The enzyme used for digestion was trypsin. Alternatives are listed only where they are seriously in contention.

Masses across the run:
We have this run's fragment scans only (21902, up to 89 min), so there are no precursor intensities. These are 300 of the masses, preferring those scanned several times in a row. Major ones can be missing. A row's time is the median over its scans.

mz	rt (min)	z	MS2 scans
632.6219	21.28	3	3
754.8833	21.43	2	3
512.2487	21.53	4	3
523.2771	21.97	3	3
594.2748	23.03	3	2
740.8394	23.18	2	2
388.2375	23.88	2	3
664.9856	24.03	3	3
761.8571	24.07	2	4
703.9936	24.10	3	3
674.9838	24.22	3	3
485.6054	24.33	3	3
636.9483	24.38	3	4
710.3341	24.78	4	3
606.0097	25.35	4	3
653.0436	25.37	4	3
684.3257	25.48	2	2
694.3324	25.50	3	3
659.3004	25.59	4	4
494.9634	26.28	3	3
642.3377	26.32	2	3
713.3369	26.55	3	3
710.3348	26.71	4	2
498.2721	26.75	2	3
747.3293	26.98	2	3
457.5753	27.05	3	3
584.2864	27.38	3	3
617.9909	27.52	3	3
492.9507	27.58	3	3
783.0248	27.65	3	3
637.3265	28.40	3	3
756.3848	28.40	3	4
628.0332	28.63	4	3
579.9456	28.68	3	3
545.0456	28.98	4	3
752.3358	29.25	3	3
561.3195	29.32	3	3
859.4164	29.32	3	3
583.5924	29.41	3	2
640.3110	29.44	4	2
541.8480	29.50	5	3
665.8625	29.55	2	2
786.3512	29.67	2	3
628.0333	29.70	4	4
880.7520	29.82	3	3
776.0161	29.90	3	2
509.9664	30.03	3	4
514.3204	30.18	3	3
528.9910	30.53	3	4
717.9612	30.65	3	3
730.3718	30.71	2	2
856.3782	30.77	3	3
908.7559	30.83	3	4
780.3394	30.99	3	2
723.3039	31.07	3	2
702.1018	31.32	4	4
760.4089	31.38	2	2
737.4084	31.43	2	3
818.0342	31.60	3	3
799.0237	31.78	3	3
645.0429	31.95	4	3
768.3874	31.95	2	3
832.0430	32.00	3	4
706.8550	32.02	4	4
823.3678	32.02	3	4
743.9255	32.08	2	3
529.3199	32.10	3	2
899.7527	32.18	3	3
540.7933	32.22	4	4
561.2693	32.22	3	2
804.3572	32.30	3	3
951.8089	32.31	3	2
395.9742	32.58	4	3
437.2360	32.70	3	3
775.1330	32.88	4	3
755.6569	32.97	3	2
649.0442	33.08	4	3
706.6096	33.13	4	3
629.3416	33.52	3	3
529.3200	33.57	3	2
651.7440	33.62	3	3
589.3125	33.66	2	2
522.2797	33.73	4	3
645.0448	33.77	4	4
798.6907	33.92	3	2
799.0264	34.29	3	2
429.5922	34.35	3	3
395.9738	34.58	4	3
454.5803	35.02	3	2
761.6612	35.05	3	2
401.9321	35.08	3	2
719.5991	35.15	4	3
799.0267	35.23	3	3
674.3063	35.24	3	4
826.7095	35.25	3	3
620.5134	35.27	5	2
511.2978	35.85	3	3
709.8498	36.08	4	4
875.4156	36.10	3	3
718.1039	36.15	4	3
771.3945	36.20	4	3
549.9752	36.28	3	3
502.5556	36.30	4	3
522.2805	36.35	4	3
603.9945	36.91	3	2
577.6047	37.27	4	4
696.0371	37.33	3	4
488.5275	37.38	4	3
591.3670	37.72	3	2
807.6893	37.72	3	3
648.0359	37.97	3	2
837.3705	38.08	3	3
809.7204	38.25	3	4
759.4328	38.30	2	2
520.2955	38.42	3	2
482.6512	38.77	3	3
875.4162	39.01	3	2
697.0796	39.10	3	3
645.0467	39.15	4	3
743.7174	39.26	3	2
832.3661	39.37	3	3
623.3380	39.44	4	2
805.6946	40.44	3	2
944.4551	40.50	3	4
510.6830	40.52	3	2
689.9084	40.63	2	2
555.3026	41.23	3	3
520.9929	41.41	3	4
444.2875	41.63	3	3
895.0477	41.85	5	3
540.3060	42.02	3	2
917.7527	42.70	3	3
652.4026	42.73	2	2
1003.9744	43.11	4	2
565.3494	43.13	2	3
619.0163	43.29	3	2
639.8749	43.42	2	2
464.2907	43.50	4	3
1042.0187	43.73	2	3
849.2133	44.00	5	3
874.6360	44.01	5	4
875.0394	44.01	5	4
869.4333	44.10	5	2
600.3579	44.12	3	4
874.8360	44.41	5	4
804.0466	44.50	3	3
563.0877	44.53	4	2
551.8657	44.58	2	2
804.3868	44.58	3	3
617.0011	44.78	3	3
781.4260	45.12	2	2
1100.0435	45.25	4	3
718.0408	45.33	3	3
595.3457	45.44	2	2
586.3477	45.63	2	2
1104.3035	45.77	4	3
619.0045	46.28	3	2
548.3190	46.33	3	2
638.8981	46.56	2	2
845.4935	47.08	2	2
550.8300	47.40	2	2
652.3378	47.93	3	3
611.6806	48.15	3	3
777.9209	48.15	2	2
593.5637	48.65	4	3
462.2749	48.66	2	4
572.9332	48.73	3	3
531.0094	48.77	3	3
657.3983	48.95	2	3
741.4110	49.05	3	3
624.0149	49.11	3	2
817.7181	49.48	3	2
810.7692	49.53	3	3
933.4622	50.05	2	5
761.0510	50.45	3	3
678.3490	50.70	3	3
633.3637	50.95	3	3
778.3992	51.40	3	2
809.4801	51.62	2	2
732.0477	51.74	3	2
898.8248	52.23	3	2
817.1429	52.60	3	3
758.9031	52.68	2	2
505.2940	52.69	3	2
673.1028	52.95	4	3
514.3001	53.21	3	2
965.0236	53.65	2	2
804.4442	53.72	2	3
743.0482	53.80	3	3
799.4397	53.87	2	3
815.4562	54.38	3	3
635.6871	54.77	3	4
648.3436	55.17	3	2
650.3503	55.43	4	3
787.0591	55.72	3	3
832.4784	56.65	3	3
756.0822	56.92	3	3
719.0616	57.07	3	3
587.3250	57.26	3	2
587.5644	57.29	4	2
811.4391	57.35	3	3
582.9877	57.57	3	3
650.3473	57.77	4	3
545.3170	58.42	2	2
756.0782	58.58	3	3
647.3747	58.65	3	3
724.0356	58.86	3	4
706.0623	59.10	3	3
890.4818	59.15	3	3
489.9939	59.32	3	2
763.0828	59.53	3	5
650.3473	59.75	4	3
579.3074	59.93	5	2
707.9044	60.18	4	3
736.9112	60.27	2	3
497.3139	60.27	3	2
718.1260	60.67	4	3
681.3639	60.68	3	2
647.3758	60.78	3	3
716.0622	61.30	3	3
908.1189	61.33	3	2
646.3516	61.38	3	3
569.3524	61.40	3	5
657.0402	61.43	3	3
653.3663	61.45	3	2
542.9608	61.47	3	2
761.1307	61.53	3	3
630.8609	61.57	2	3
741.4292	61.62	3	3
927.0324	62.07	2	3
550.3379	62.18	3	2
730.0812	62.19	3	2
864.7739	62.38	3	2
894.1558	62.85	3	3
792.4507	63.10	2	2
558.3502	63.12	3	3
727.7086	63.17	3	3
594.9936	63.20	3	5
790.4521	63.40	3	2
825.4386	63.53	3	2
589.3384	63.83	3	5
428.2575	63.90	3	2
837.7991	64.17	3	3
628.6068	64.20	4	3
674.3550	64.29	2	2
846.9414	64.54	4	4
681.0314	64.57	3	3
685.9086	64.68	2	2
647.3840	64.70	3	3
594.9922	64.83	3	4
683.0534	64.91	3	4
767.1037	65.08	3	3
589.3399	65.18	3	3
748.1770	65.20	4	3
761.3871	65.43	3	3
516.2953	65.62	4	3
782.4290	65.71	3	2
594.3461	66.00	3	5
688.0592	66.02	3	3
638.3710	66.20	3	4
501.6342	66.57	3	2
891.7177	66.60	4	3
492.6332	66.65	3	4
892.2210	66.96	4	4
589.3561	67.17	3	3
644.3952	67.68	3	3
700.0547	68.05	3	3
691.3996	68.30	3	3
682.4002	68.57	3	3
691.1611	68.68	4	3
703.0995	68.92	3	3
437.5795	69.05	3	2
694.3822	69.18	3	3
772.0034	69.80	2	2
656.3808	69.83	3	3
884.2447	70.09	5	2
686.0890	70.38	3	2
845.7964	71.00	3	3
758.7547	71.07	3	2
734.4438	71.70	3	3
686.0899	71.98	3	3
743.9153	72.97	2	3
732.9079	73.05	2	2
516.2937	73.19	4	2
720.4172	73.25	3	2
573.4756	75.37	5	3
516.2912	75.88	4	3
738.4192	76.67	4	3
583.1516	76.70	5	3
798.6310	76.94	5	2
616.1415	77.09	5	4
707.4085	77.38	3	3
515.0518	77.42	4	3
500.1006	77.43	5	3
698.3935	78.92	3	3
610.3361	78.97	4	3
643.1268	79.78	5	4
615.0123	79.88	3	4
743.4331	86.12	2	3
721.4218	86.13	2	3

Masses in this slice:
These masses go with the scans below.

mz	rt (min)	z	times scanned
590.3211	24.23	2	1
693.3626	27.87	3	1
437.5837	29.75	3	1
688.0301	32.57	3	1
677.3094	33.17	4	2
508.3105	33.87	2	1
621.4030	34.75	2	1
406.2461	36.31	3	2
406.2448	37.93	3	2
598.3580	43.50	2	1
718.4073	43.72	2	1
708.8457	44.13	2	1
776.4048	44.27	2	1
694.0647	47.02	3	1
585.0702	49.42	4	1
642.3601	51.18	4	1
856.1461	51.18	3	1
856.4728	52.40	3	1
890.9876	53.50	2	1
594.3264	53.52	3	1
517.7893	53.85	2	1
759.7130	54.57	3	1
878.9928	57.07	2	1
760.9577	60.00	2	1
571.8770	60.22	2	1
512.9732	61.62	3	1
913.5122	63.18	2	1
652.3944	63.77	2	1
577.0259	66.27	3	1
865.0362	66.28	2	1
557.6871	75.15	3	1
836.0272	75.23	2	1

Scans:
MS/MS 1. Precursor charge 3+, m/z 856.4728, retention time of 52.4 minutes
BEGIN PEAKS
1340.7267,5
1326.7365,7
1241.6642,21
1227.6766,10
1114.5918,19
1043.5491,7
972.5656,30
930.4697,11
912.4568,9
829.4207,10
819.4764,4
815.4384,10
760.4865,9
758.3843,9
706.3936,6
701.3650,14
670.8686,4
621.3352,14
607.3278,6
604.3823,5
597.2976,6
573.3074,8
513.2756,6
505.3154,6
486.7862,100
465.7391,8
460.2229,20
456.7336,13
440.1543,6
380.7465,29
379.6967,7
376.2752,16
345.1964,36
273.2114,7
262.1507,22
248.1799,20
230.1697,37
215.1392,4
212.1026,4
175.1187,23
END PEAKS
Peaks accounted for:
376.2752  y1 +K(+229.16)
505.3154  y2 +E
604.3823  y3 +V
760.4865  y4 +R
380.7465  y4²⁺
972.5656  y6 +PD
486.7862  y6²⁺
1241.6642  y9 +PGD
621.3352  y9²⁺
1340.7267  y10 +V
670.8686  y10²⁺
819.4764  y13²⁺ +LAI
345.1964  b1 +(+229.16)-N(+0.98)
460.2229  b2 +D
573.3074  b3 +L
701.3650  b4 +Q
758.3843  b5 +G
829.4207  b6 +A
930.4697  b7 +T
1043.5491  b8 +L
1114.5918  b9 +A
1227.6766  b10 +I
1326.7365  b11 +V
912.4568  b7-H2O
215.1392  TL internal
597.2976  PDRVE internal
230.1697  intact tag
Match: (+229.16)-N(+0.98)DLQGATLAIVPGDPDRVEK(+229.16)
Reliability: confident, 99%

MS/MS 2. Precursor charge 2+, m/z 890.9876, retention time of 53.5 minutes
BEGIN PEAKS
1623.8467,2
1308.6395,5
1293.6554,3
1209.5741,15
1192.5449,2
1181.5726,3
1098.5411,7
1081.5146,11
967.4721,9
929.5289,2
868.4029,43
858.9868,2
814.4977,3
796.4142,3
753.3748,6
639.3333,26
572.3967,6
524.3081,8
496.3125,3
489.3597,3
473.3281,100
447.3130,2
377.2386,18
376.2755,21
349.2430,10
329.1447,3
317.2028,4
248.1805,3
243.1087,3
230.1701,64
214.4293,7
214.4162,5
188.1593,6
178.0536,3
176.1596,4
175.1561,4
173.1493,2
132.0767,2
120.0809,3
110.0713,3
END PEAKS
Peaks accounted for:
376.2755  y1 +K(+229.16)
473.3281  y2 +P
572.3967  y3 +V
814.4977  y5 +NQ
377.2386  b1 +(+229.16)-F
524.3081  b2 +F
639.3333  b3 +D
753.3748  b4 +N
868.4029  b5 +D
967.4721  b6 +V
1081.5146  b7 +N
1209.5741  b8 +Q
1308.6395  b9 +V
1192.5449  b8-NH3
349.2430  a1
496.3125  a2
1181.5726  a8
243.1087  NQ internal
329.1447  NDV internal
120.0809  imm(F)
230.1701  intact tag
Match: (+229.16)-FFDNDVNQVPK(+229.16)
Reliability: confident, 99%

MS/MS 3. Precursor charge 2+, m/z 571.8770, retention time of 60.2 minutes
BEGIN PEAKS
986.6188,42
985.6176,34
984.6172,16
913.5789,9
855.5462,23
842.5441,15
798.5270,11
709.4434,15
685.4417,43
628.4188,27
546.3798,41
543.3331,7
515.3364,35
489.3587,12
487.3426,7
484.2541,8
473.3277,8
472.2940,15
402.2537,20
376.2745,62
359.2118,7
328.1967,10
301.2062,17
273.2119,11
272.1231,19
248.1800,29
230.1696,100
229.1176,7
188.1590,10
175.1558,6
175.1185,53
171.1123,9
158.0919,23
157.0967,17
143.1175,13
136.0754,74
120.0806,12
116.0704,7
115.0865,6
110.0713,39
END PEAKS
Peaks accounted for:
175.1185  y1 +R
842.5441  y8
301.2062  b1 +(+229.16)-A
402.2537  b2 +T
515.3364  b3 +L
628.4188  b4 +L
685.4417  b5 +G
798.5270  b6 +L
855.5462  b7 +G
158.0919  y1-NH3
328.1967  y3-NH3
273.2119  a1
487.3426  a3
230.1696  intact tag
Match: (+229.16)-ATLLGLGLR
Reliability: confident, 99%

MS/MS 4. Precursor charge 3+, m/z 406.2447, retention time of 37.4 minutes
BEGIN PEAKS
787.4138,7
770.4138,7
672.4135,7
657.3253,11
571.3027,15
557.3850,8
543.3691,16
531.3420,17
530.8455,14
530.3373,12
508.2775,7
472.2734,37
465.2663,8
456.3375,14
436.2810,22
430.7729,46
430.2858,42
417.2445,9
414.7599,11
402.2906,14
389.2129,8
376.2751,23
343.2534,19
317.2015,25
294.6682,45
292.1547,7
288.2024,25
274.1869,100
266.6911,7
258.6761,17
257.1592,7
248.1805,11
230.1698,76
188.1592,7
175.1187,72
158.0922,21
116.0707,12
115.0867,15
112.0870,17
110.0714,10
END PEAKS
Peaks accounted for:
175.1187  y1 +R
288.2024  y2 +I
417.2445  y3 +E
294.6682  b3²⁺ +(+229.16)-RSD
465.2663  b6²⁺ +VIE
158.0922  y1-NH3
571.3027  b3-NH3
112.0870  imm(R-NH3)
230.1698  intact tag
Match: (+229.16)-RSDVIEIR
Reliability: probable, 95%

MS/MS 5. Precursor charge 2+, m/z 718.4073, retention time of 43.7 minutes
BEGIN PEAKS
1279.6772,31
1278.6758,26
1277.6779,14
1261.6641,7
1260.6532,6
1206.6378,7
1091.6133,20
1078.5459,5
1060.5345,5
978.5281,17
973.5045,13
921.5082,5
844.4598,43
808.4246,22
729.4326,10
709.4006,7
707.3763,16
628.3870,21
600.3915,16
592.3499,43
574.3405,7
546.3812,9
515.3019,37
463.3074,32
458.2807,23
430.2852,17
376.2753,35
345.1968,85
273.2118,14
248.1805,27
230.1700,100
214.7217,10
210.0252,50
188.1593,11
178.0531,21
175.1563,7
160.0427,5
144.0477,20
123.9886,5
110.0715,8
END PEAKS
Peaks accounted for:
376.2753  y1 +K(+229.16)
463.3074  y2 +S
592.3499  y3 +E
707.3763  y4 +D
808.4246  y5 +T
921.5082  y6 +L
978.5281  y7 +G
1091.6133  y8 +L
345.1968  b1 +(+229.16)-D
458.2807  b2 +L
515.3019  b3 +G
628.3870  b4 +L
729.4326  b5 +T
844.4598  b6 +D
973.5045  b7 +E
1060.5345  b8 +S
574.3405  y3-H2O
430.2852  a2
600.3915  a4
709.4006  precursor-H2O²⁺
230.1700  intact tag
Match: (+229.16)-DLGLTDESK(+229.16)
Reliability: confident, 99%

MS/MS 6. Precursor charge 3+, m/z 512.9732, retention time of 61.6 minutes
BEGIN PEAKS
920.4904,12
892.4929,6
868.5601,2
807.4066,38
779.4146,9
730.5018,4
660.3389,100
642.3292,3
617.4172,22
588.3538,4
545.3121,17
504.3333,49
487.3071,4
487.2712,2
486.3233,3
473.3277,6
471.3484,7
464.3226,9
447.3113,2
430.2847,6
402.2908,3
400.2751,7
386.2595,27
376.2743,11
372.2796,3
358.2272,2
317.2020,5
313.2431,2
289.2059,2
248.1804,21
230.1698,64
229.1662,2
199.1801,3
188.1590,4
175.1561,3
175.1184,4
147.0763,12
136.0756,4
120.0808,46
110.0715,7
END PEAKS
Peaks accounted for:
147.0763  y1 +Q
504.3333  y2 +K(+229.16)
617.4172  y3 +I
730.5018  y4 +L
317.2020  b1 +(+229.16)-S
430.2847  b2 +L
545.3121  b3 +D
660.3389  b4 +D
807.4066  b5 +F
920.4904  b6 +L
486.3233  y2-H2O
487.3071  y2-NH3
642.3292  b4-H2O
289.2059  a1
402.2908  a2
779.4146  a5
892.4929  a6
471.3484  IK(+229.16) internal
120.0808  imm(F)
230.1698  intact tag
Match: (+229.16)-SLDDFLIK(+229.16)Q
Reliability: confident, 99%

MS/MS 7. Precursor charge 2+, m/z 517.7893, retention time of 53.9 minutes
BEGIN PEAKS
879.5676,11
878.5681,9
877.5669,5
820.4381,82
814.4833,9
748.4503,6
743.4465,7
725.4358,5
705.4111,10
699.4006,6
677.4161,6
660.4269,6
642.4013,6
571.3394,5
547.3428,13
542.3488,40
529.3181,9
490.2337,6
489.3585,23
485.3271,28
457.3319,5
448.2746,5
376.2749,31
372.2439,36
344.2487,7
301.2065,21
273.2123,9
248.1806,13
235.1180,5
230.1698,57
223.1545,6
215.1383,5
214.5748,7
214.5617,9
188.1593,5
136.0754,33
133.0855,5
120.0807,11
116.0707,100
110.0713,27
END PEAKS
Peaks accounted for:
116.0707  y1 +P
215.1383  y2 +V
301.2065  b1 +(+229.16)-A
372.2439  b2 +A
485.3271  b3 +L
542.3488  b4 +G
705.4111  b5 +Y
820.4381  b6 +D
273.2123  a1
344.2487  a2
457.3319  a3
677.4161  a5
136.0754  imm(Y)
230.1698  intact tag
Match: (+229.16)-AALGYDVP
Reliability: confident, 99%

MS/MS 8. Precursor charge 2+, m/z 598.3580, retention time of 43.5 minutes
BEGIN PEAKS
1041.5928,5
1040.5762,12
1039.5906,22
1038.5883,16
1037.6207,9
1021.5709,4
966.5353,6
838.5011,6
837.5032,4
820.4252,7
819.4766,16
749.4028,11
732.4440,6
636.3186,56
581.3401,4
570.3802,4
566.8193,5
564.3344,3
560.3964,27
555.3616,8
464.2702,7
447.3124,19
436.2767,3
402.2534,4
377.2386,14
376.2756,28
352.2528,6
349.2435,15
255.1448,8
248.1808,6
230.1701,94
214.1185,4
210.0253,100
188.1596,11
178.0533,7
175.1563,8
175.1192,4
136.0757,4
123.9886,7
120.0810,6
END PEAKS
Peaks accounted for:
376.2756  y1 +K(+229.16)
447.3124  y2 +A
560.3964  y3 +I
732.4440  y5 +GD
819.4766  y6 +S
377.2386  b1 +(+229.16)-F
464.2702  b2 +S
636.3186  b4 +GD
749.4028  b5 +I
349.2435  a1
436.2767  a2
120.0810  imm(F)
230.1701  intact tag
Match: (+229.16)-FSGDIAK(+229.16)
Reliability: confident, 99%

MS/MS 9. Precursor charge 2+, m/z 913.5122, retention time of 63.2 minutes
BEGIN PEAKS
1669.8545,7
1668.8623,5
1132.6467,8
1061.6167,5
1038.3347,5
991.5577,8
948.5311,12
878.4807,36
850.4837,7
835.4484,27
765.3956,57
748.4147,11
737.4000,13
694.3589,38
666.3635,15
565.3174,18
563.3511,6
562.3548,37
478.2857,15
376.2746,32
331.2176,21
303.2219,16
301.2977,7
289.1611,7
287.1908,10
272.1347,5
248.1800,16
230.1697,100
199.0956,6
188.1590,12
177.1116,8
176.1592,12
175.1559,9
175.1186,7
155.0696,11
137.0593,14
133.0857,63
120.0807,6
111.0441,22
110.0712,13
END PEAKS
Peaks accounted for:
376.2746  y1 +K(+229.16)
562.3548  y2 +W
748.4147  y4 +GE
835.4484  y5 +S
948.5311  y6 +I
1061.6167  y7 +I
1132.6467  y8 +A
331.2176  b1 +(+229.16)-T
478.2857  b2 +F
565.3174  b3 +S
694.3589  b4 +E
765.3956  b5 +A
878.4807  b6 +I
991.5577  b7 +I
303.2219  a1
666.3635  a4
737.4000  a5
850.4837  a6
120.0807  imm(F)
230.1697  intact tag
Match: (+229.16)-TFSEAIISGEWK(+229.16)
Reliability: confident, 99%

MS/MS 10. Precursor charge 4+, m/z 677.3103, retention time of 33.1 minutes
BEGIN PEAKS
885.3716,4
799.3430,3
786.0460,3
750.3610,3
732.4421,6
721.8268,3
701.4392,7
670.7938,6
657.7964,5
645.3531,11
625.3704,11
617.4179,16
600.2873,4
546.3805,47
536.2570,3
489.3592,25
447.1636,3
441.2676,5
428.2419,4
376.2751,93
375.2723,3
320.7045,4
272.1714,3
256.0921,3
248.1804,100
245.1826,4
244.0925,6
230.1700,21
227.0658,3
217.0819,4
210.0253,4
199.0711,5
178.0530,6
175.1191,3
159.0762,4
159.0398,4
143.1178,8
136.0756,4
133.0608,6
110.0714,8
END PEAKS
Peaks accounted for: -
Match: unassigned

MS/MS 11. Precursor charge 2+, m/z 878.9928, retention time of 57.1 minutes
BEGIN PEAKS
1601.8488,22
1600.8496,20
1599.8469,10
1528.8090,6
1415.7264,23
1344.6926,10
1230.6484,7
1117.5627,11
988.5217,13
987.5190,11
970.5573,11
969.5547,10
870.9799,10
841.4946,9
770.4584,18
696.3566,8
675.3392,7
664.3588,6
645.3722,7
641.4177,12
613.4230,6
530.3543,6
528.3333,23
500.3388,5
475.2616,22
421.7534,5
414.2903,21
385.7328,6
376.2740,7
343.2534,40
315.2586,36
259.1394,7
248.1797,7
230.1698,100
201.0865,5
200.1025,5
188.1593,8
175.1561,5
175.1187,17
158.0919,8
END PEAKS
Peaks accounted for:
175.1187  y1 +R
475.2616  y4 +AQT
675.3392  y6 +AE
987.5190  y9 +AQL
343.2534  b1 +(+229.16)-I
414.2903  b2 +A
528.3333  b3 +N
641.4177  b4 +L
770.4584  b5 +E
841.4946  b6 +A
969.5547  b7 +Q
158.0919  y1-NH3
259.1394  y2-NH3
315.2586  a1
500.3388  a3
613.4230  a4
200.1025  AQ internal
201.0865  EA internal
230.1698  intact tag
970.5573  b7 iso1
988.5217  y9 iso1
Match: (+229.16)-IANLEAQLAEAQTR
Reliability: confident, 99%

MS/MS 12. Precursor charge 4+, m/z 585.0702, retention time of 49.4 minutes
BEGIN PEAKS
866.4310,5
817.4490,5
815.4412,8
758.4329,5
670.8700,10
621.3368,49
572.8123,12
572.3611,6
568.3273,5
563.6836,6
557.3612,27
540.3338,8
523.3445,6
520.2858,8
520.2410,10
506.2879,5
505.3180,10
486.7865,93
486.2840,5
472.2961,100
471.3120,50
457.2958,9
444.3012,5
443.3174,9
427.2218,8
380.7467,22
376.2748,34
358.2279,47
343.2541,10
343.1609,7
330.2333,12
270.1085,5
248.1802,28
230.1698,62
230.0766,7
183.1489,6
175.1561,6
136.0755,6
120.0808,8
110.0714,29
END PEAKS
Against scan 1, the neutral mass is about 230.14 Da lighter. The peaks in common include that scan's y1, y2, y4²⁺, y6²⁺, y9²⁺ and y10²⁺. Moved by the same mass: scan 1's b2 to 230.0766, b3 to 343.1609.
Peaks accounted for:
376.2748  y1 +K(+229.16)
505.3180  y2 +E
380.7467  y4²⁺ +RV
486.7865  y6²⁺ +PD
572.8123  y8²⁺ +GD
621.3368  y9²⁺ +P
670.8700  y10²⁺ +V
230.0766  b2 +ND
343.1609  b3 +L
866.4310  b9-H2O
270.1085  PGD internal
230.1698  intact tag
Match: NDLQGATLAIVPGDPDRVEK(+229.16)
Reliability: probable, 90%

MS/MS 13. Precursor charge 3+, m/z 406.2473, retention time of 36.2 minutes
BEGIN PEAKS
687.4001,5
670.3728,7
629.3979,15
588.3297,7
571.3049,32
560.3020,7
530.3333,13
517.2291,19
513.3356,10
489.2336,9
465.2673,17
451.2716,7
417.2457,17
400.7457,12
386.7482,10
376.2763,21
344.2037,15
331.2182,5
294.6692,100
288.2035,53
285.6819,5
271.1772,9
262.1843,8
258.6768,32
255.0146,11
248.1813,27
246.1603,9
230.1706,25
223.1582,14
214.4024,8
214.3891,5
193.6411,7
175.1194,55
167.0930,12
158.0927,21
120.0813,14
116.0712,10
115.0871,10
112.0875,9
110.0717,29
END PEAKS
Same precursor as scan 4. The peaks in common include scan 4's b3²⁺, b6²⁺, y1, y2 and y3.
Peaks accounted for:
175.1194  y1 +R
288.2035  y2 +I
417.2457  y3 +E
530.3333  y4 +I
629.3979  y5 +V
193.6411  b1²⁺ +(+229.16)-R
588.3297  b3 +SD
294.6692  b3²⁺
687.4001  b4 +V
344.2037  b4²⁺
400.7457  b5²⁺ +I
465.2673  b6²⁺ +E
158.0927  y1-NH3
271.1772  y2-NH3
571.3049  b3-NH3
670.3728  b4-NH3
112.0875  imm(R-NH3)
230.1706  intact tag
Match: (+229.16)-RSDVIEIR
Reliability: probable, 90%

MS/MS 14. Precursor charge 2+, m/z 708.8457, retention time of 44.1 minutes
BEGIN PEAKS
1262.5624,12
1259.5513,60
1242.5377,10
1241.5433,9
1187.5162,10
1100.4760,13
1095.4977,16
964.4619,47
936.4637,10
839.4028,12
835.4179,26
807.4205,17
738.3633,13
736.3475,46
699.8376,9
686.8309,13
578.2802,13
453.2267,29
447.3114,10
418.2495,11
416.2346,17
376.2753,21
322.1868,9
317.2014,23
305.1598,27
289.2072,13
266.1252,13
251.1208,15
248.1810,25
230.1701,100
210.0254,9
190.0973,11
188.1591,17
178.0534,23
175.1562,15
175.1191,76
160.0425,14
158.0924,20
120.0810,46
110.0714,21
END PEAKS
Peaks accounted for:
175.1191  y1 +R
322.1868  y2 +F
453.2267  y3 +M
738.3633  y6 +GVE
839.4028  y7 +T
1100.4760  y9 +TC(+57.02)
317.2014  b1 +(+229.16)-S
418.2495  b2 +T
578.2802  b3 +C(+57.02)
736.3475  b5 +TG
835.4179  b6 +V
964.4619  b7 +E
1095.4977  b8 +M
158.0924  y1-NH3
305.1598  y2-NH3
289.2072  a1
807.4205  a6
936.4637  a7
699.8376  precursor-H2O²⁺
120.0810  imm(F)
230.1701  intact tag
Match: (+229.16)-STC(+57.02)TGVEMFR
Reliability: confident, 99%

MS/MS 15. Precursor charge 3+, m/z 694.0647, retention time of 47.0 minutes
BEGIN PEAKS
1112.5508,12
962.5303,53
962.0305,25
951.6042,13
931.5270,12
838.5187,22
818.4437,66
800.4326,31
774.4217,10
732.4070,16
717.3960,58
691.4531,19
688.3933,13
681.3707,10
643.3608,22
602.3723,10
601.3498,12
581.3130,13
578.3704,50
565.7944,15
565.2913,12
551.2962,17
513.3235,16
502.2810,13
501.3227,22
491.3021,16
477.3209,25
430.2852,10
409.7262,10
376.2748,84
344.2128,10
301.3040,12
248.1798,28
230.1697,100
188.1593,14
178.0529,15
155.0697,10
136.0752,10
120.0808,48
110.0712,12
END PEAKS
Peaks accounted for:
376.2748  y1 +K(+229.16)
477.3209  y2 +T
578.3704  y3 +T
691.4531  y4 +I
838.5187  y5 +F
951.6042  y6 +L
344.2128  b1 +(+229.16)-N
502.2810  b3 +AS
601.3498  b4 +V
565.2913  b8²⁺
1112.5508  b8-NH3
688.3933  precursor-NH3³⁺
120.0808  imm(F)
230.1697  intact tag
565.7944  b8²⁺ iso1
Match: (+229.16)-NASVNREELFITTK(+229.16)
Reliability: confident, 99%

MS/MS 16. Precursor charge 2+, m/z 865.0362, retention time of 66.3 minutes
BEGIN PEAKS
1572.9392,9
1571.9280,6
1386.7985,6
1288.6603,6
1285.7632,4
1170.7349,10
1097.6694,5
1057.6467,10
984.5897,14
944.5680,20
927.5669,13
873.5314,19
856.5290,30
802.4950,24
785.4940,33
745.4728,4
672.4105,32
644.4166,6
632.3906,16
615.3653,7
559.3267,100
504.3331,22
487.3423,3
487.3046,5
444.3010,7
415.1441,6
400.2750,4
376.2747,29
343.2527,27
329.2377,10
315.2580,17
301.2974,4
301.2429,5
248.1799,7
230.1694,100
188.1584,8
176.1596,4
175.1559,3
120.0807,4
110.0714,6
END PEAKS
Peaks accounted for:
376.2747  y1 +K(+229.16)
504.3331  y2 +Q
632.3906  y3 +Q
745.4728  y4 +L
802.4950  y5 +G
873.5314  y6 +A
944.5680  y7 +A
1057.6467  y8 +L
1170.7349  y9 +I
1285.7632  y10 +D
1386.7985  y11 +T
343.2527  b1 +(+229.16)-L
444.3010  b2 +T
559.3267  b3 +D
672.4105  b4 +I
785.4940  b5 +L
856.5290  b6 +A
927.5669  b7 +A
984.5897  b8 +G
1097.6694  b9 +L
487.3046  y2-NH3
615.3653  y3-NH3
315.2580  a1
644.4166  a4
230.1694  intact tag
Match: (+229.16)-LTDILAAGLQQK(+229.16)
Reliability: confident, 99%

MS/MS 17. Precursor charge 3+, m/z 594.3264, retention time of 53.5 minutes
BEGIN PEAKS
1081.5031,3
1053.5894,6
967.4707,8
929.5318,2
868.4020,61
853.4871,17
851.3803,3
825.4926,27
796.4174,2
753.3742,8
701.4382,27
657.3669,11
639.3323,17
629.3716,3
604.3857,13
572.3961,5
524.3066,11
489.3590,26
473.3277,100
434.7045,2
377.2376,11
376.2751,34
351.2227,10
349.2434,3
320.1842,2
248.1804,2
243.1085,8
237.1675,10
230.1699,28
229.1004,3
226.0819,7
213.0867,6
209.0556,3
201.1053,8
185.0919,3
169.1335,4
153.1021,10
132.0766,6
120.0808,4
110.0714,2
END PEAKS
Same neutral mass as scan 2, in a different charge state and at about the same time. Recurring here: that scan's b2, b3, b4, b5, b6, y1, y2 and y3.
Peaks accounted for:
376.2751  y1 +K(+229.16)
473.3277  y2 +P
237.1675  y2²⁺
572.3961  y3 +V
377.2376  b1 +(+229.16)-F
524.3066  b2 +F
639.3323  b3 +D
753.3742  b4 +N
868.4020  b5 +D
967.4707  b6 +V
851.3803  b5-NH3
349.2434  a1
243.1085  NQ internal
120.0808  imm(F)
230.1699  intact tag
Match: (+229.16)-FFDNDVNQVPK(+229.16)
Reliability: confident, 99%

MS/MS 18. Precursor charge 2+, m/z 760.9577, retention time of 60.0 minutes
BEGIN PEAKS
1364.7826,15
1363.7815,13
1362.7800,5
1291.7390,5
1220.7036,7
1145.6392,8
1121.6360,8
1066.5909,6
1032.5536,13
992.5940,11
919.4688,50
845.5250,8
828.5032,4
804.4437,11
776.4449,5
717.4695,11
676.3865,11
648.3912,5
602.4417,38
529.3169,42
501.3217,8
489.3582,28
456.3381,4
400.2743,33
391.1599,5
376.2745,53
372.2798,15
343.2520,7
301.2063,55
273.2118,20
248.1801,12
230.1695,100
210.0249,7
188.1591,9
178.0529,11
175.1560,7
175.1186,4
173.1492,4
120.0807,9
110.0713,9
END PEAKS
Peaks accounted for:
376.2745  y1 +K(+229.16)
489.3582  y2 +L
602.4417  y3 +I
717.4695  y4 +D
845.5250  y5 +Q
992.5940  y6 +F
1121.6360  y7 +E
1220.7036  y8 +V
301.2063  b1 +(+229.16)-A
400.2743  b2 +V
529.3169  b3 +E
676.3865  b4 +F
804.4437  b5 +Q
919.4688  b6 +D
1032.5536  b7 +I
1145.6392  b8 +L
828.5032  y5-NH3
273.2118  a1
372.2798  a2
501.3217  a3
648.3912  a4
776.4449  a5
391.1599  FQD internal
120.0807  imm(F)
230.1695  intact tag
Match: (+229.16)-AVEFQDILK(+229.16)
Reliability: confident, 99%

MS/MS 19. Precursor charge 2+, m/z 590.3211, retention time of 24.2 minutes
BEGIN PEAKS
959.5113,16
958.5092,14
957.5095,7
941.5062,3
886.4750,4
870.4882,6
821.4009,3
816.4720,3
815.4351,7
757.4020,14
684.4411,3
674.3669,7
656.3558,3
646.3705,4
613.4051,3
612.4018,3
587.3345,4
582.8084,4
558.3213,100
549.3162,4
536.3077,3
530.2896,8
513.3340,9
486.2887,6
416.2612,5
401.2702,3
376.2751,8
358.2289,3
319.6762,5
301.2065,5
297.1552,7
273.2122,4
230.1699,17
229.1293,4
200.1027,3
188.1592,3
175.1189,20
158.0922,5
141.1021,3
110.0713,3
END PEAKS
Peaks accounted for:
175.1189  y1 +R
297.1552  y5²⁺
301.2065  b1 +(+229.16)-A
358.2289  b2 +G
486.2887  b3 +Q
587.3345  b4 +T
674.3669  b5 +S
821.4009  b6 +M(+15.99)
158.0922  y1-NH3
229.1293  y2-NH3
815.4351  y8-CH4SO
656.3558  b5-H2O
757.4020  b6-CH4SO
870.4882  b7-CH4SO
273.2122  a1
646.3705  a5
558.3213  precursor-CH4SO²⁺
230.1699  intact tag
Match: (+229.16)-AGQTSM(+15.99)IAR
Reliability: confident, 99%

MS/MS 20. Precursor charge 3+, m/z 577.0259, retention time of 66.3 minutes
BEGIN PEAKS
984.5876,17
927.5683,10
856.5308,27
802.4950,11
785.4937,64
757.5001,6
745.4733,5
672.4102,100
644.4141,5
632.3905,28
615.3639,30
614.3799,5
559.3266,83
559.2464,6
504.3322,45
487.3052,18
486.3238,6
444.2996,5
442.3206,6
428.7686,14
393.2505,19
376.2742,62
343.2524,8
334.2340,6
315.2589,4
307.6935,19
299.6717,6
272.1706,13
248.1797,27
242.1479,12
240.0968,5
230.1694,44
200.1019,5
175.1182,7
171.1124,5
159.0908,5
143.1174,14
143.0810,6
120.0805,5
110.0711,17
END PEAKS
The same neutral mass as scan 16, in a different charge state and at about the same time. Recurring here: that scan's b6, b7, b8, y1, y2, y3, y4 and y5.
Peaks accounted for:
376.2742  y1 +K(+229.16)
504.3322  y2 +Q
632.3905  y3 +Q
745.4733  y4 +L
802.4950  y5 +G
343.2524  b1 +(+229.16)-L
444.2996  b2 +T
559.3266  b3 +D
672.4102  b4 +I
785.4937  b5 +L
856.5308  b6 +A
927.5683  b7 +A
984.5876  b8 +G
486.3238  y2-H2O
487.3052  y2-NH3
614.3799  y3-H2O
615.3639  y3-NH3
315.2589  a1
644.4141  a4
757.5001  a5
143.0810  AA internal
143.1174  GL-CO internal
171.1124  GL internal
200.1019  AAG internal
242.1479  LQ internal
230.1694  intact tag
Match: (+229.16)-LTDILAAGLQQK(+229.16)
Reliability: confident, 99%

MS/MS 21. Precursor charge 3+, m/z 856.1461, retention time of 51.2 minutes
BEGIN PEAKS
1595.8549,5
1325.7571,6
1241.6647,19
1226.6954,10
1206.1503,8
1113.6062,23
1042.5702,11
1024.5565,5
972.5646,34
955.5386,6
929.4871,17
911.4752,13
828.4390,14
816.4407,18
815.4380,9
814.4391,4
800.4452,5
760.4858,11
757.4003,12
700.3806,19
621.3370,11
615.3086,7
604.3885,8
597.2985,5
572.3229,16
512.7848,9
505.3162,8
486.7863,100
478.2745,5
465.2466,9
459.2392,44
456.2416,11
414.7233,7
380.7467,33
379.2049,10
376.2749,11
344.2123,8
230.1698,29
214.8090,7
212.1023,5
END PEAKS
Relative to scan 12, the neutral mass is about 229.16 Da heavier. The peaks in common include that scan's y1, y2, y4²⁺, y6²⁺ and y9²⁺. Moved by the same mass: scan 12's b2 to 459.2392, b3 to 572.3229.
Peaks accounted for:
376.2749  y1 +K(+229.16)
505.3162  y2 +E
604.3885  y3 +V
760.4858  y4 +R
380.7467  y4²⁺
972.5646  y6 +PD
486.7863  y6²⁺
1241.6647  y9 +PGD
621.3370  y9²⁺
344.2123  b1 +(+229.16)-N
459.2392  b2 +D
572.3229  b3 +L
700.3806  b4 +Q
757.4003  b5 +G
828.4390  b6 +A
929.4871  b7 +T
1042.5702  b8 +L
1113.6062  b9 +A
1226.6954  b10 +I
1325.7571  b11 +V
955.5386  y6-NH3
478.2745  y6-NH3²⁺
911.4752  b7-H2O
1024.5565  b8-H2O
800.4452  a6
597.2985  PDRVE internal
230.1698  intact tag
Match: (+229.16)-NDLQGATLAIVPGDPDRVEK(+229.16)
Reliability: confident, 99%

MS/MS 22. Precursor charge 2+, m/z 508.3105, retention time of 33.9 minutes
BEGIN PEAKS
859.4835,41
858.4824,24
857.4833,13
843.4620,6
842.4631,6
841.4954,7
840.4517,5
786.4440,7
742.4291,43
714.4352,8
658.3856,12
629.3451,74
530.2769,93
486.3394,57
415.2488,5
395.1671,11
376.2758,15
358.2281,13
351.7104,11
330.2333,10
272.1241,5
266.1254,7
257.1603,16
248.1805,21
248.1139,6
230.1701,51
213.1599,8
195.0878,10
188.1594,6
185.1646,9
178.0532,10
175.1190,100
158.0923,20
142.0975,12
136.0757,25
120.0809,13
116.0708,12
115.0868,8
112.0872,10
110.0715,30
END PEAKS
Peaks accounted for:
175.1190  y1 +R
486.3394  y4 +VLV
658.3856  y6 +GD
358.2281  b1 +(+229.16)-Q
415.2488  b2 +G
530.2769  b3 +D
629.3451  b4 +V
742.4291  b5 +L
841.4954  b6 +V
158.0923  y1-NH3
257.1603  y2-NH3
330.2333  a1
714.4352  a5
185.1646  VL-CO internal
213.1599  VL internal
272.1241  GDV internal
112.0872  imm(R-NH3)
230.1701  intact tag
Match: (+229.16)-QGDVLVR
Reliability: probable, 85%

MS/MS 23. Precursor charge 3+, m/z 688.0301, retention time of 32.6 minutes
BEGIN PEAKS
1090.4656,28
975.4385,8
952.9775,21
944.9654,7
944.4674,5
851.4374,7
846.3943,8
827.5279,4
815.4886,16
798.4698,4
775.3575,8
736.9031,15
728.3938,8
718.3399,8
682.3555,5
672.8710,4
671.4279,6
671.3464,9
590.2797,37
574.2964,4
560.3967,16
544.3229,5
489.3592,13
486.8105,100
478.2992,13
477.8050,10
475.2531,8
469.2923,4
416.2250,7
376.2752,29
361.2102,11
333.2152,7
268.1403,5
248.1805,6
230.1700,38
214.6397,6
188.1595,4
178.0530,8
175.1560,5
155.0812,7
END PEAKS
Peaks accounted for:
376.2752  y1 +K(+229.16)
489.3592  y2 +L
560.3967  y3 +A
486.8105  y6²⁺ +QRQ
544.3229  y7²⁺ +D
672.8710  y10²⁺ +GAE
736.9031  y11²⁺ +Q
851.4374  y13²⁺ +ND
361.2102  b1 +(+229.16)-M
475.2531  b2 +N
590.2797  b3 +D
718.3399  b4 +Q
775.3575  b5 +G
846.3943  b6 +A
975.4385  b7 +E
1090.4656  b8 +D
671.4279  y4-NH3
827.5279  y5-NH3
478.2992  y6-NH3²⁺
728.3938  y11-NH3²⁺
333.2152  a1
682.3555  precursor-NH3³⁺
230.1700  intact tag
Match: (+229.16)-MNDQGAEDQRQALK(+229.16)
Reliability: confident, 99%

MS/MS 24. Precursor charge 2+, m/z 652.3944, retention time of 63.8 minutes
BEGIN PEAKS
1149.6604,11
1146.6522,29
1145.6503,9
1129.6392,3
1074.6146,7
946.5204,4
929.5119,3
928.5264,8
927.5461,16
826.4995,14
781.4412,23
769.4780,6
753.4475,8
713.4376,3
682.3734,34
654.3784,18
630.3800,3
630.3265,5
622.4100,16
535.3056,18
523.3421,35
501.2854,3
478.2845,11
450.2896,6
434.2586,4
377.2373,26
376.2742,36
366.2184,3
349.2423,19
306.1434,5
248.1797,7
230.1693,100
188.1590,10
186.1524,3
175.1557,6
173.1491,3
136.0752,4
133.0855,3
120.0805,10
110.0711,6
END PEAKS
Peaks accounted for:
376.2742  y1 +K(+229.16)
523.3421  y2 +F
622.4100  y3 +V
769.4780  y4 +F
826.4995  y5 +G
927.5461  y6 +T
377.2373  b1 +(+229.16)-F
478.2845  b2 +T
535.3056  b3 +G
682.3734  b4 +F
781.4412  b5 +V
349.2423  a1
450.2896  a2
654.3784  a4
753.4475  a5
306.1434  TGF internal
120.0805  imm(F)
230.1693  intact tag
Match: (+229.16)-FTGFVFK(+229.16)
Reliability: confident, 99%

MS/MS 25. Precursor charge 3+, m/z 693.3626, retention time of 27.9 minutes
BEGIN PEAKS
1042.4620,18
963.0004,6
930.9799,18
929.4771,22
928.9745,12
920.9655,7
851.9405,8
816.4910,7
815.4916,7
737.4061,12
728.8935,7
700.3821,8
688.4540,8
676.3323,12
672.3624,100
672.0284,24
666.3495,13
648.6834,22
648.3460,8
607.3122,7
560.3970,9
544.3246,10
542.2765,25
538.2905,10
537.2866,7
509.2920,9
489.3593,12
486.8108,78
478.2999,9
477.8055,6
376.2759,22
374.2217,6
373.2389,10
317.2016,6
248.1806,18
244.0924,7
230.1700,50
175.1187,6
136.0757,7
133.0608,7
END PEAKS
Relative to scan 23, this peptide measures about 16.00 Da heavier. Recurring here: that scan's y1, y2, y3, y6²⁺ and y7²⁺.
Peaks accounted for:
376.2759  y1 +K(+229.16)
489.3593  y2 +L
560.3970  y3 +A
688.4540  y4 +Q
486.8108  y6²⁺ +QR
544.3246  y7²⁺ +D
478.2999  y6-NH3²⁺
542.2765  b3-CH4SO
1042.4620  b8-CH4SO
672.0284  precursor-CH4SO³⁺
230.1700  intact tag
Match: (+229.16)-M(+15.99)NDQGAEDQRQALK(+229.16)
Reliability: probable, 90%

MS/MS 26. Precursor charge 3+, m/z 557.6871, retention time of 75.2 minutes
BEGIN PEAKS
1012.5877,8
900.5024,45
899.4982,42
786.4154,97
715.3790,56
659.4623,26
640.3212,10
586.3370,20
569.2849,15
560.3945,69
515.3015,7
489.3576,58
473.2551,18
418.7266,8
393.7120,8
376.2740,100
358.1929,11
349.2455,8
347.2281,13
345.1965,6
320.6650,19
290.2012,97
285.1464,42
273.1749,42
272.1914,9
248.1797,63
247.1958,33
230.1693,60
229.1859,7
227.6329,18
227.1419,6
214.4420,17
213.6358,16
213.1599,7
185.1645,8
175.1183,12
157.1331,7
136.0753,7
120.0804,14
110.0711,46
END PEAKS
Peaks accounted for:
376.2740  y1 +K(+229.16)
489.3576  y2 +L
560.3945  y3 +A
659.4623  y4 +V
473.2551  b2 +(+229.16)-EN
586.3370  b3 +L
715.3790  b4 +E
786.4154  b5 +A
899.4982  b6 +L
1012.5877  b7 +L
185.1645  LV-CO internal
213.1599  LV internal
230.1693  intact tag
900.5024  b6 iso1
Match: (+229.16)-ENLEALLVALK(+229.16)
Reliability: confident, 99%

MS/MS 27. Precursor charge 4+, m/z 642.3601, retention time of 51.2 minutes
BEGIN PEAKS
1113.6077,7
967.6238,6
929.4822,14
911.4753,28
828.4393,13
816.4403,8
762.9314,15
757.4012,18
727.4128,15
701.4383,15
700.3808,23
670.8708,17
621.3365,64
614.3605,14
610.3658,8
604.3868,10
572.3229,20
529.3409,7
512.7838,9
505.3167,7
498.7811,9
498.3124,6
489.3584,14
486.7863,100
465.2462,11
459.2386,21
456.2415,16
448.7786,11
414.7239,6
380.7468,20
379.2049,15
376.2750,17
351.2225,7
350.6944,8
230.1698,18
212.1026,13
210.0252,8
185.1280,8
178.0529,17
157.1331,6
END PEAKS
The same neutral mass as scan 21, at another charge and at about the same time. Recurring here: scan 21's b7, b9, y1, y2, y3, y4²⁺, y6²⁺ and y9²⁺.
Peaks accounted for:
376.2750  y1 +K(+229.16)
505.3167  y2 +E
604.3868  y3 +V
380.7468  y4²⁺ +R
486.7863  y6²⁺ +PD
621.3365  y9²⁺ +PGD
670.8708  y10²⁺ +V
727.4128  y11²⁺ +I
762.9314  y12²⁺ +A
459.2386  b2 +(+229.16)-ND
572.3229  b3 +L
700.3808  b4 +Q
757.4012  b5 +G
828.4393  b6 +A
929.4822  b7 +T
1113.6077  b9 +LA
911.4753  b7-H2O
157.1331  LA-CO internal
185.1280  LA internal
230.1698  intact tag
Match: (+229.16)-NDLQGATLAIVPGDPDRVEK(+229.16)
Reliability: confident, 99%

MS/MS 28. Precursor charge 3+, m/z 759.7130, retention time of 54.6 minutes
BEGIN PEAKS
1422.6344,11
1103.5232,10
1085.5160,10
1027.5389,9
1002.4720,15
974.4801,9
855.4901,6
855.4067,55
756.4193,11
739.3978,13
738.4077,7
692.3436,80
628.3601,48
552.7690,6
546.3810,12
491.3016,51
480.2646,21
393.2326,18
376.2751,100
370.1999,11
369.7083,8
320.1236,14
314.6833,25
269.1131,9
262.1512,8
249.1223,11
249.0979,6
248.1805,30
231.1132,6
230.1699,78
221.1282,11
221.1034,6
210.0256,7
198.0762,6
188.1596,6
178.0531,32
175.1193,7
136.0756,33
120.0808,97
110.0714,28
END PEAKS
Peaks accounted for:
376.2751  y1 +K(+229.16)
491.3016  y2 +D
628.3601  y3 +H
314.6833  y3²⁺
756.4193  y4 +Q
855.4901  y5 +V
1027.5389  y7 +GD
393.2326  b1 +(+229.16)-Y
480.2646  b2 +S
692.3436  b4 +PD
855.4067  b5 +Y
1002.4720  b6 +F
1103.5232  b7 +T
1422.6344  b10 +FGD
738.4077  y4-H2O
739.3978  y4-NH3
369.7083  y4-H2O²⁺
370.1999  y4-NH3²⁺
1085.5160  b7-H2O
974.4801  a6
221.1282  FT-CO internal
231.1132  FT-H2O internal
249.1223  FT internal
320.1236  FGD internal
110.0714  imm(H)
120.0808  imm(F)
136.0756  imm(Y)
230.1699  intact tag
Match: (+229.16)-YSPDYFTFGDVQHDK(+229.16)
Reliability: confident, 99%

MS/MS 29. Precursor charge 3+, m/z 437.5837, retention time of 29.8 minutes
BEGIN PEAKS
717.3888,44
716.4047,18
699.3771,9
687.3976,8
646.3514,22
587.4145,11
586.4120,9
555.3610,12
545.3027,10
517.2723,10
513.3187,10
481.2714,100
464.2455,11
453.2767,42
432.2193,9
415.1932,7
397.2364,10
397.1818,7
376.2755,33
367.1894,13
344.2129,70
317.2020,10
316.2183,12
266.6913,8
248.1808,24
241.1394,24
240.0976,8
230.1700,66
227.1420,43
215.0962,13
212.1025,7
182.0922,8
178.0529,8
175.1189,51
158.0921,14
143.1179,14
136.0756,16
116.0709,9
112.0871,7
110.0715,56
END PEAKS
Peaks accounted for:
175.1189  y1 +R
432.2193  y3 +QE
545.3027  y4 +L
646.3514  y5 +T
717.3888  y6 +A
344.2129  b1 +(+229.16)-N
481.2714  b2 +H
241.1394  b2²⁺
158.0921  y1-NH3
415.1932  y3-NH3
699.3771  y6-H2O
464.2455  b2-NH3
316.2183  a1
453.2767  a2
110.0715  imm(H)
112.0871  imm(R-NH3)
230.1700  intact tag
Match: (+229.16)-NHIATLQER
Reliability: confident, 99%

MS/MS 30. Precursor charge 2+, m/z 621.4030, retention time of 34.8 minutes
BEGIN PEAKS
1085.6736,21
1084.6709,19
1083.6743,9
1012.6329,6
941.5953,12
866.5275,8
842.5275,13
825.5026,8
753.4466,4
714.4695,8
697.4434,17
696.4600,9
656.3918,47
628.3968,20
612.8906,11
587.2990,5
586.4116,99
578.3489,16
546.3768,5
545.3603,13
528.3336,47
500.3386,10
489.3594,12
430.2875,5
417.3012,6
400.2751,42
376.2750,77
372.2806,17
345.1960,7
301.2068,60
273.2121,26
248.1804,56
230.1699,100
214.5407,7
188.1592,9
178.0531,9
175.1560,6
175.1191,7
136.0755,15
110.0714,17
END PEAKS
Peaks accounted for:
376.2750  y1 +K(+229.16)
489.3594  y2 +I
586.4116  y3 +P
714.4695  y4 +Q
842.5275  y5 +Q
941.5953  y6 +V
301.2068  b1 +(+229.16)-A
400.2751  b2 +V
528.3336  b3 +Q
656.3918  b4 +Q
753.4466  b5 +P
866.5275  b6 +I
696.4600  y4-H2O
697.4434  y4-NH3
825.5026  y5-NH3
273.2121  a1
372.2806  a2
500.3386  a3
628.3968  a4
612.8906  precursor-NH3²⁺
230.1699  intact tag
Match: (+229.16)-AVQQPIK(+229.16)
Reliability: confident, 99%

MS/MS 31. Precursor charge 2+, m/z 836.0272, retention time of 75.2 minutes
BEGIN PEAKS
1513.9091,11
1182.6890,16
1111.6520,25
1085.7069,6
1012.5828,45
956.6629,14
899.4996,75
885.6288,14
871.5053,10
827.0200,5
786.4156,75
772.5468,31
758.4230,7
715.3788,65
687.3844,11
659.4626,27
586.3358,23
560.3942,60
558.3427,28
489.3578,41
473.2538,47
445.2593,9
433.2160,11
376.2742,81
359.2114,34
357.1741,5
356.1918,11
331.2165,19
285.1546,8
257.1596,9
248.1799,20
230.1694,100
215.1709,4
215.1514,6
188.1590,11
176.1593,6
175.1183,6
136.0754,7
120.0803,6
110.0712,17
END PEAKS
The same neutral mass as scan 26, at another charge and at about the same time. Recurring here: that scan's b4, b5, b6, b7, y1, y2, y3 and y4.
Peaks accounted for:
376.2742  y1 +K(+229.16)
489.3578  y2 +L
560.3942  y3 +A
659.4626  y4 +V
772.5468  y5 +L
885.6288  y6 +L
956.6629  y7 +A
1085.7069  y8 +E
359.2114  b1 +(+229.16)-E
473.2538  b2 +N
586.3358  b3 +L
715.3788  b4 +E
786.4156  b5 +A
899.4996  b6 +L
1012.5828  b7 +L
1111.6520  b8 +V
1182.6890  b9 +A
331.2165  a1
445.2593  a2
558.3427  a3
687.3844  a4
758.4230  a5
871.5053  a6
827.0200  precursor-H2O²⁺
357.1741  NLE internal
230.1694  intact tag
Match: (+229.16)-ENLEALLVALK(+229.16)
Reliability: confident, 99%

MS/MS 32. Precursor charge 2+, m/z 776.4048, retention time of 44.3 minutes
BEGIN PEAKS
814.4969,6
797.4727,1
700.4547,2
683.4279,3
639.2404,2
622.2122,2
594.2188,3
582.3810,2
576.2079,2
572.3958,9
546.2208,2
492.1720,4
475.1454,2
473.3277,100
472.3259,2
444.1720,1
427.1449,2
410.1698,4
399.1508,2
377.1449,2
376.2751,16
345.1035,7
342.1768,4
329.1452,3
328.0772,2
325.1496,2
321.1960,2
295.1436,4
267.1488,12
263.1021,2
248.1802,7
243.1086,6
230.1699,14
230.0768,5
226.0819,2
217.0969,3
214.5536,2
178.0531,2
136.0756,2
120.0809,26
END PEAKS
Relative to scan 17, the neutral mass is about 229.16 Da lighter. Shared peaks include that scan's y1, y2 and y3. Moved by the same mass: that scan's b2 to 295.1436, b3 to 410.1698, b5 to 639.2404.
Peaks accounted for:
376.2751  y1 +K(+229.16)
473.3277  y2 +P
572.3958  y3 +V
700.4547  y4 +Q
814.4969  y5 +N
295.1436  b2 +FF
410.1698  b3 +D
639.2404  b5 +ND
683.4279  y4-NH3
797.4727  y5-NH3
622.2122  b5-NH3
267.1488  a2
230.0768  DN internal
243.1086  NQ internal
263.1021  FD internal
329.1452  NDV internal
342.1768  VNQ internal
345.1035  DND internal
377.1449  FDN internal
444.1720  DNDV internal
492.1720  FDND internal
120.0809  imm(F)
230.1699  intact tag
Match: FFDNDVNQVPK(+229.16)
Reliability: confident, 99%

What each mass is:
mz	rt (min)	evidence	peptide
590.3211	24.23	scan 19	(+229.16)-AGQTSM(+15.99)IAR
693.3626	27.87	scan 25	(+229.16)-M(+15.99)NDQGAEDQRQALK(+229.16)
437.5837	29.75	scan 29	(+229.16)-NHIATLQER
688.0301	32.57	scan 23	(+229.16)-MNDQGAEDQRQALK(+229.16)
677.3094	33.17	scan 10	unlabelled
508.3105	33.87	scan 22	(+229.16)-QGDVLVR
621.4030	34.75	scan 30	(+229.16)-AVQQPIK(+229.16)
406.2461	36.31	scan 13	(+229.16)-RSDVIEIR
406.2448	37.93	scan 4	(+229.16)-RSDVIEIR
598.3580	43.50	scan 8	(+229.16)-FSGDIAK(+229.16)
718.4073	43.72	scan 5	(+229.16)-DLGLTDESK(+229.16)
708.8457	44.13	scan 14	(+229.16)-STC(+57.02)TGVEMFR
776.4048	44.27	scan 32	FFDNDVNQVPK(+229.16)
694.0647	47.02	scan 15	(+229.16)-NASVNREELFITTK(+229.16)
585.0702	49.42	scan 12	NDLQGATLAIVPGDPDRVEK(+229.16)
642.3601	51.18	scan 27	(+229.16)-NDLQGATLAIVPGDPDRVEK(+229.16)
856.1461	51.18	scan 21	(+229.16)-NDLQGATLAIVPGDPDRVEK(+229.16)
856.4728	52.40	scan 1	(+229.16)-N(+0.98)DLQGATLAIVPGDPDRVEK(+229.16)
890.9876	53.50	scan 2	(+229.16)-FFDNDVNQVPK(+229.16)
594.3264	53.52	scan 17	(+229.16)-FFDNDVNQVPK(+229.16)
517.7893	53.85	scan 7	(+229.16)-AALGYDVP
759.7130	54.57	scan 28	(+229.16)-YSPDYFTFGDVQHDK(+229.16)
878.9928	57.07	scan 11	(+229.16)-IANLEAQLAEAQTR
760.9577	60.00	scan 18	(+229.16)-AVEFQDILK(+229.16)
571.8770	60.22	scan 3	(+229.16)-ATLLGLGLR
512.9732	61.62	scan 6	(+229.16)-SLDDFLIK(+229.16)Q
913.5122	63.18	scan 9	(+229.16)-TFSEAIISGEWK(+229.16)
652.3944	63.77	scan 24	(+229.16)-FTGFVFK(+229.16)
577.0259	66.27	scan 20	(+229.16)-LTDILAAGLQQK(+229.16)
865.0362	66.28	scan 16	(+229.16)-LTDILAAGLQQK(+229.16)
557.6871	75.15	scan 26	(+229.16)-ENLEALLVALK(+229.16)
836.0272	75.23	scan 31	(+229.16)-ENLEALLVALK(+229.16)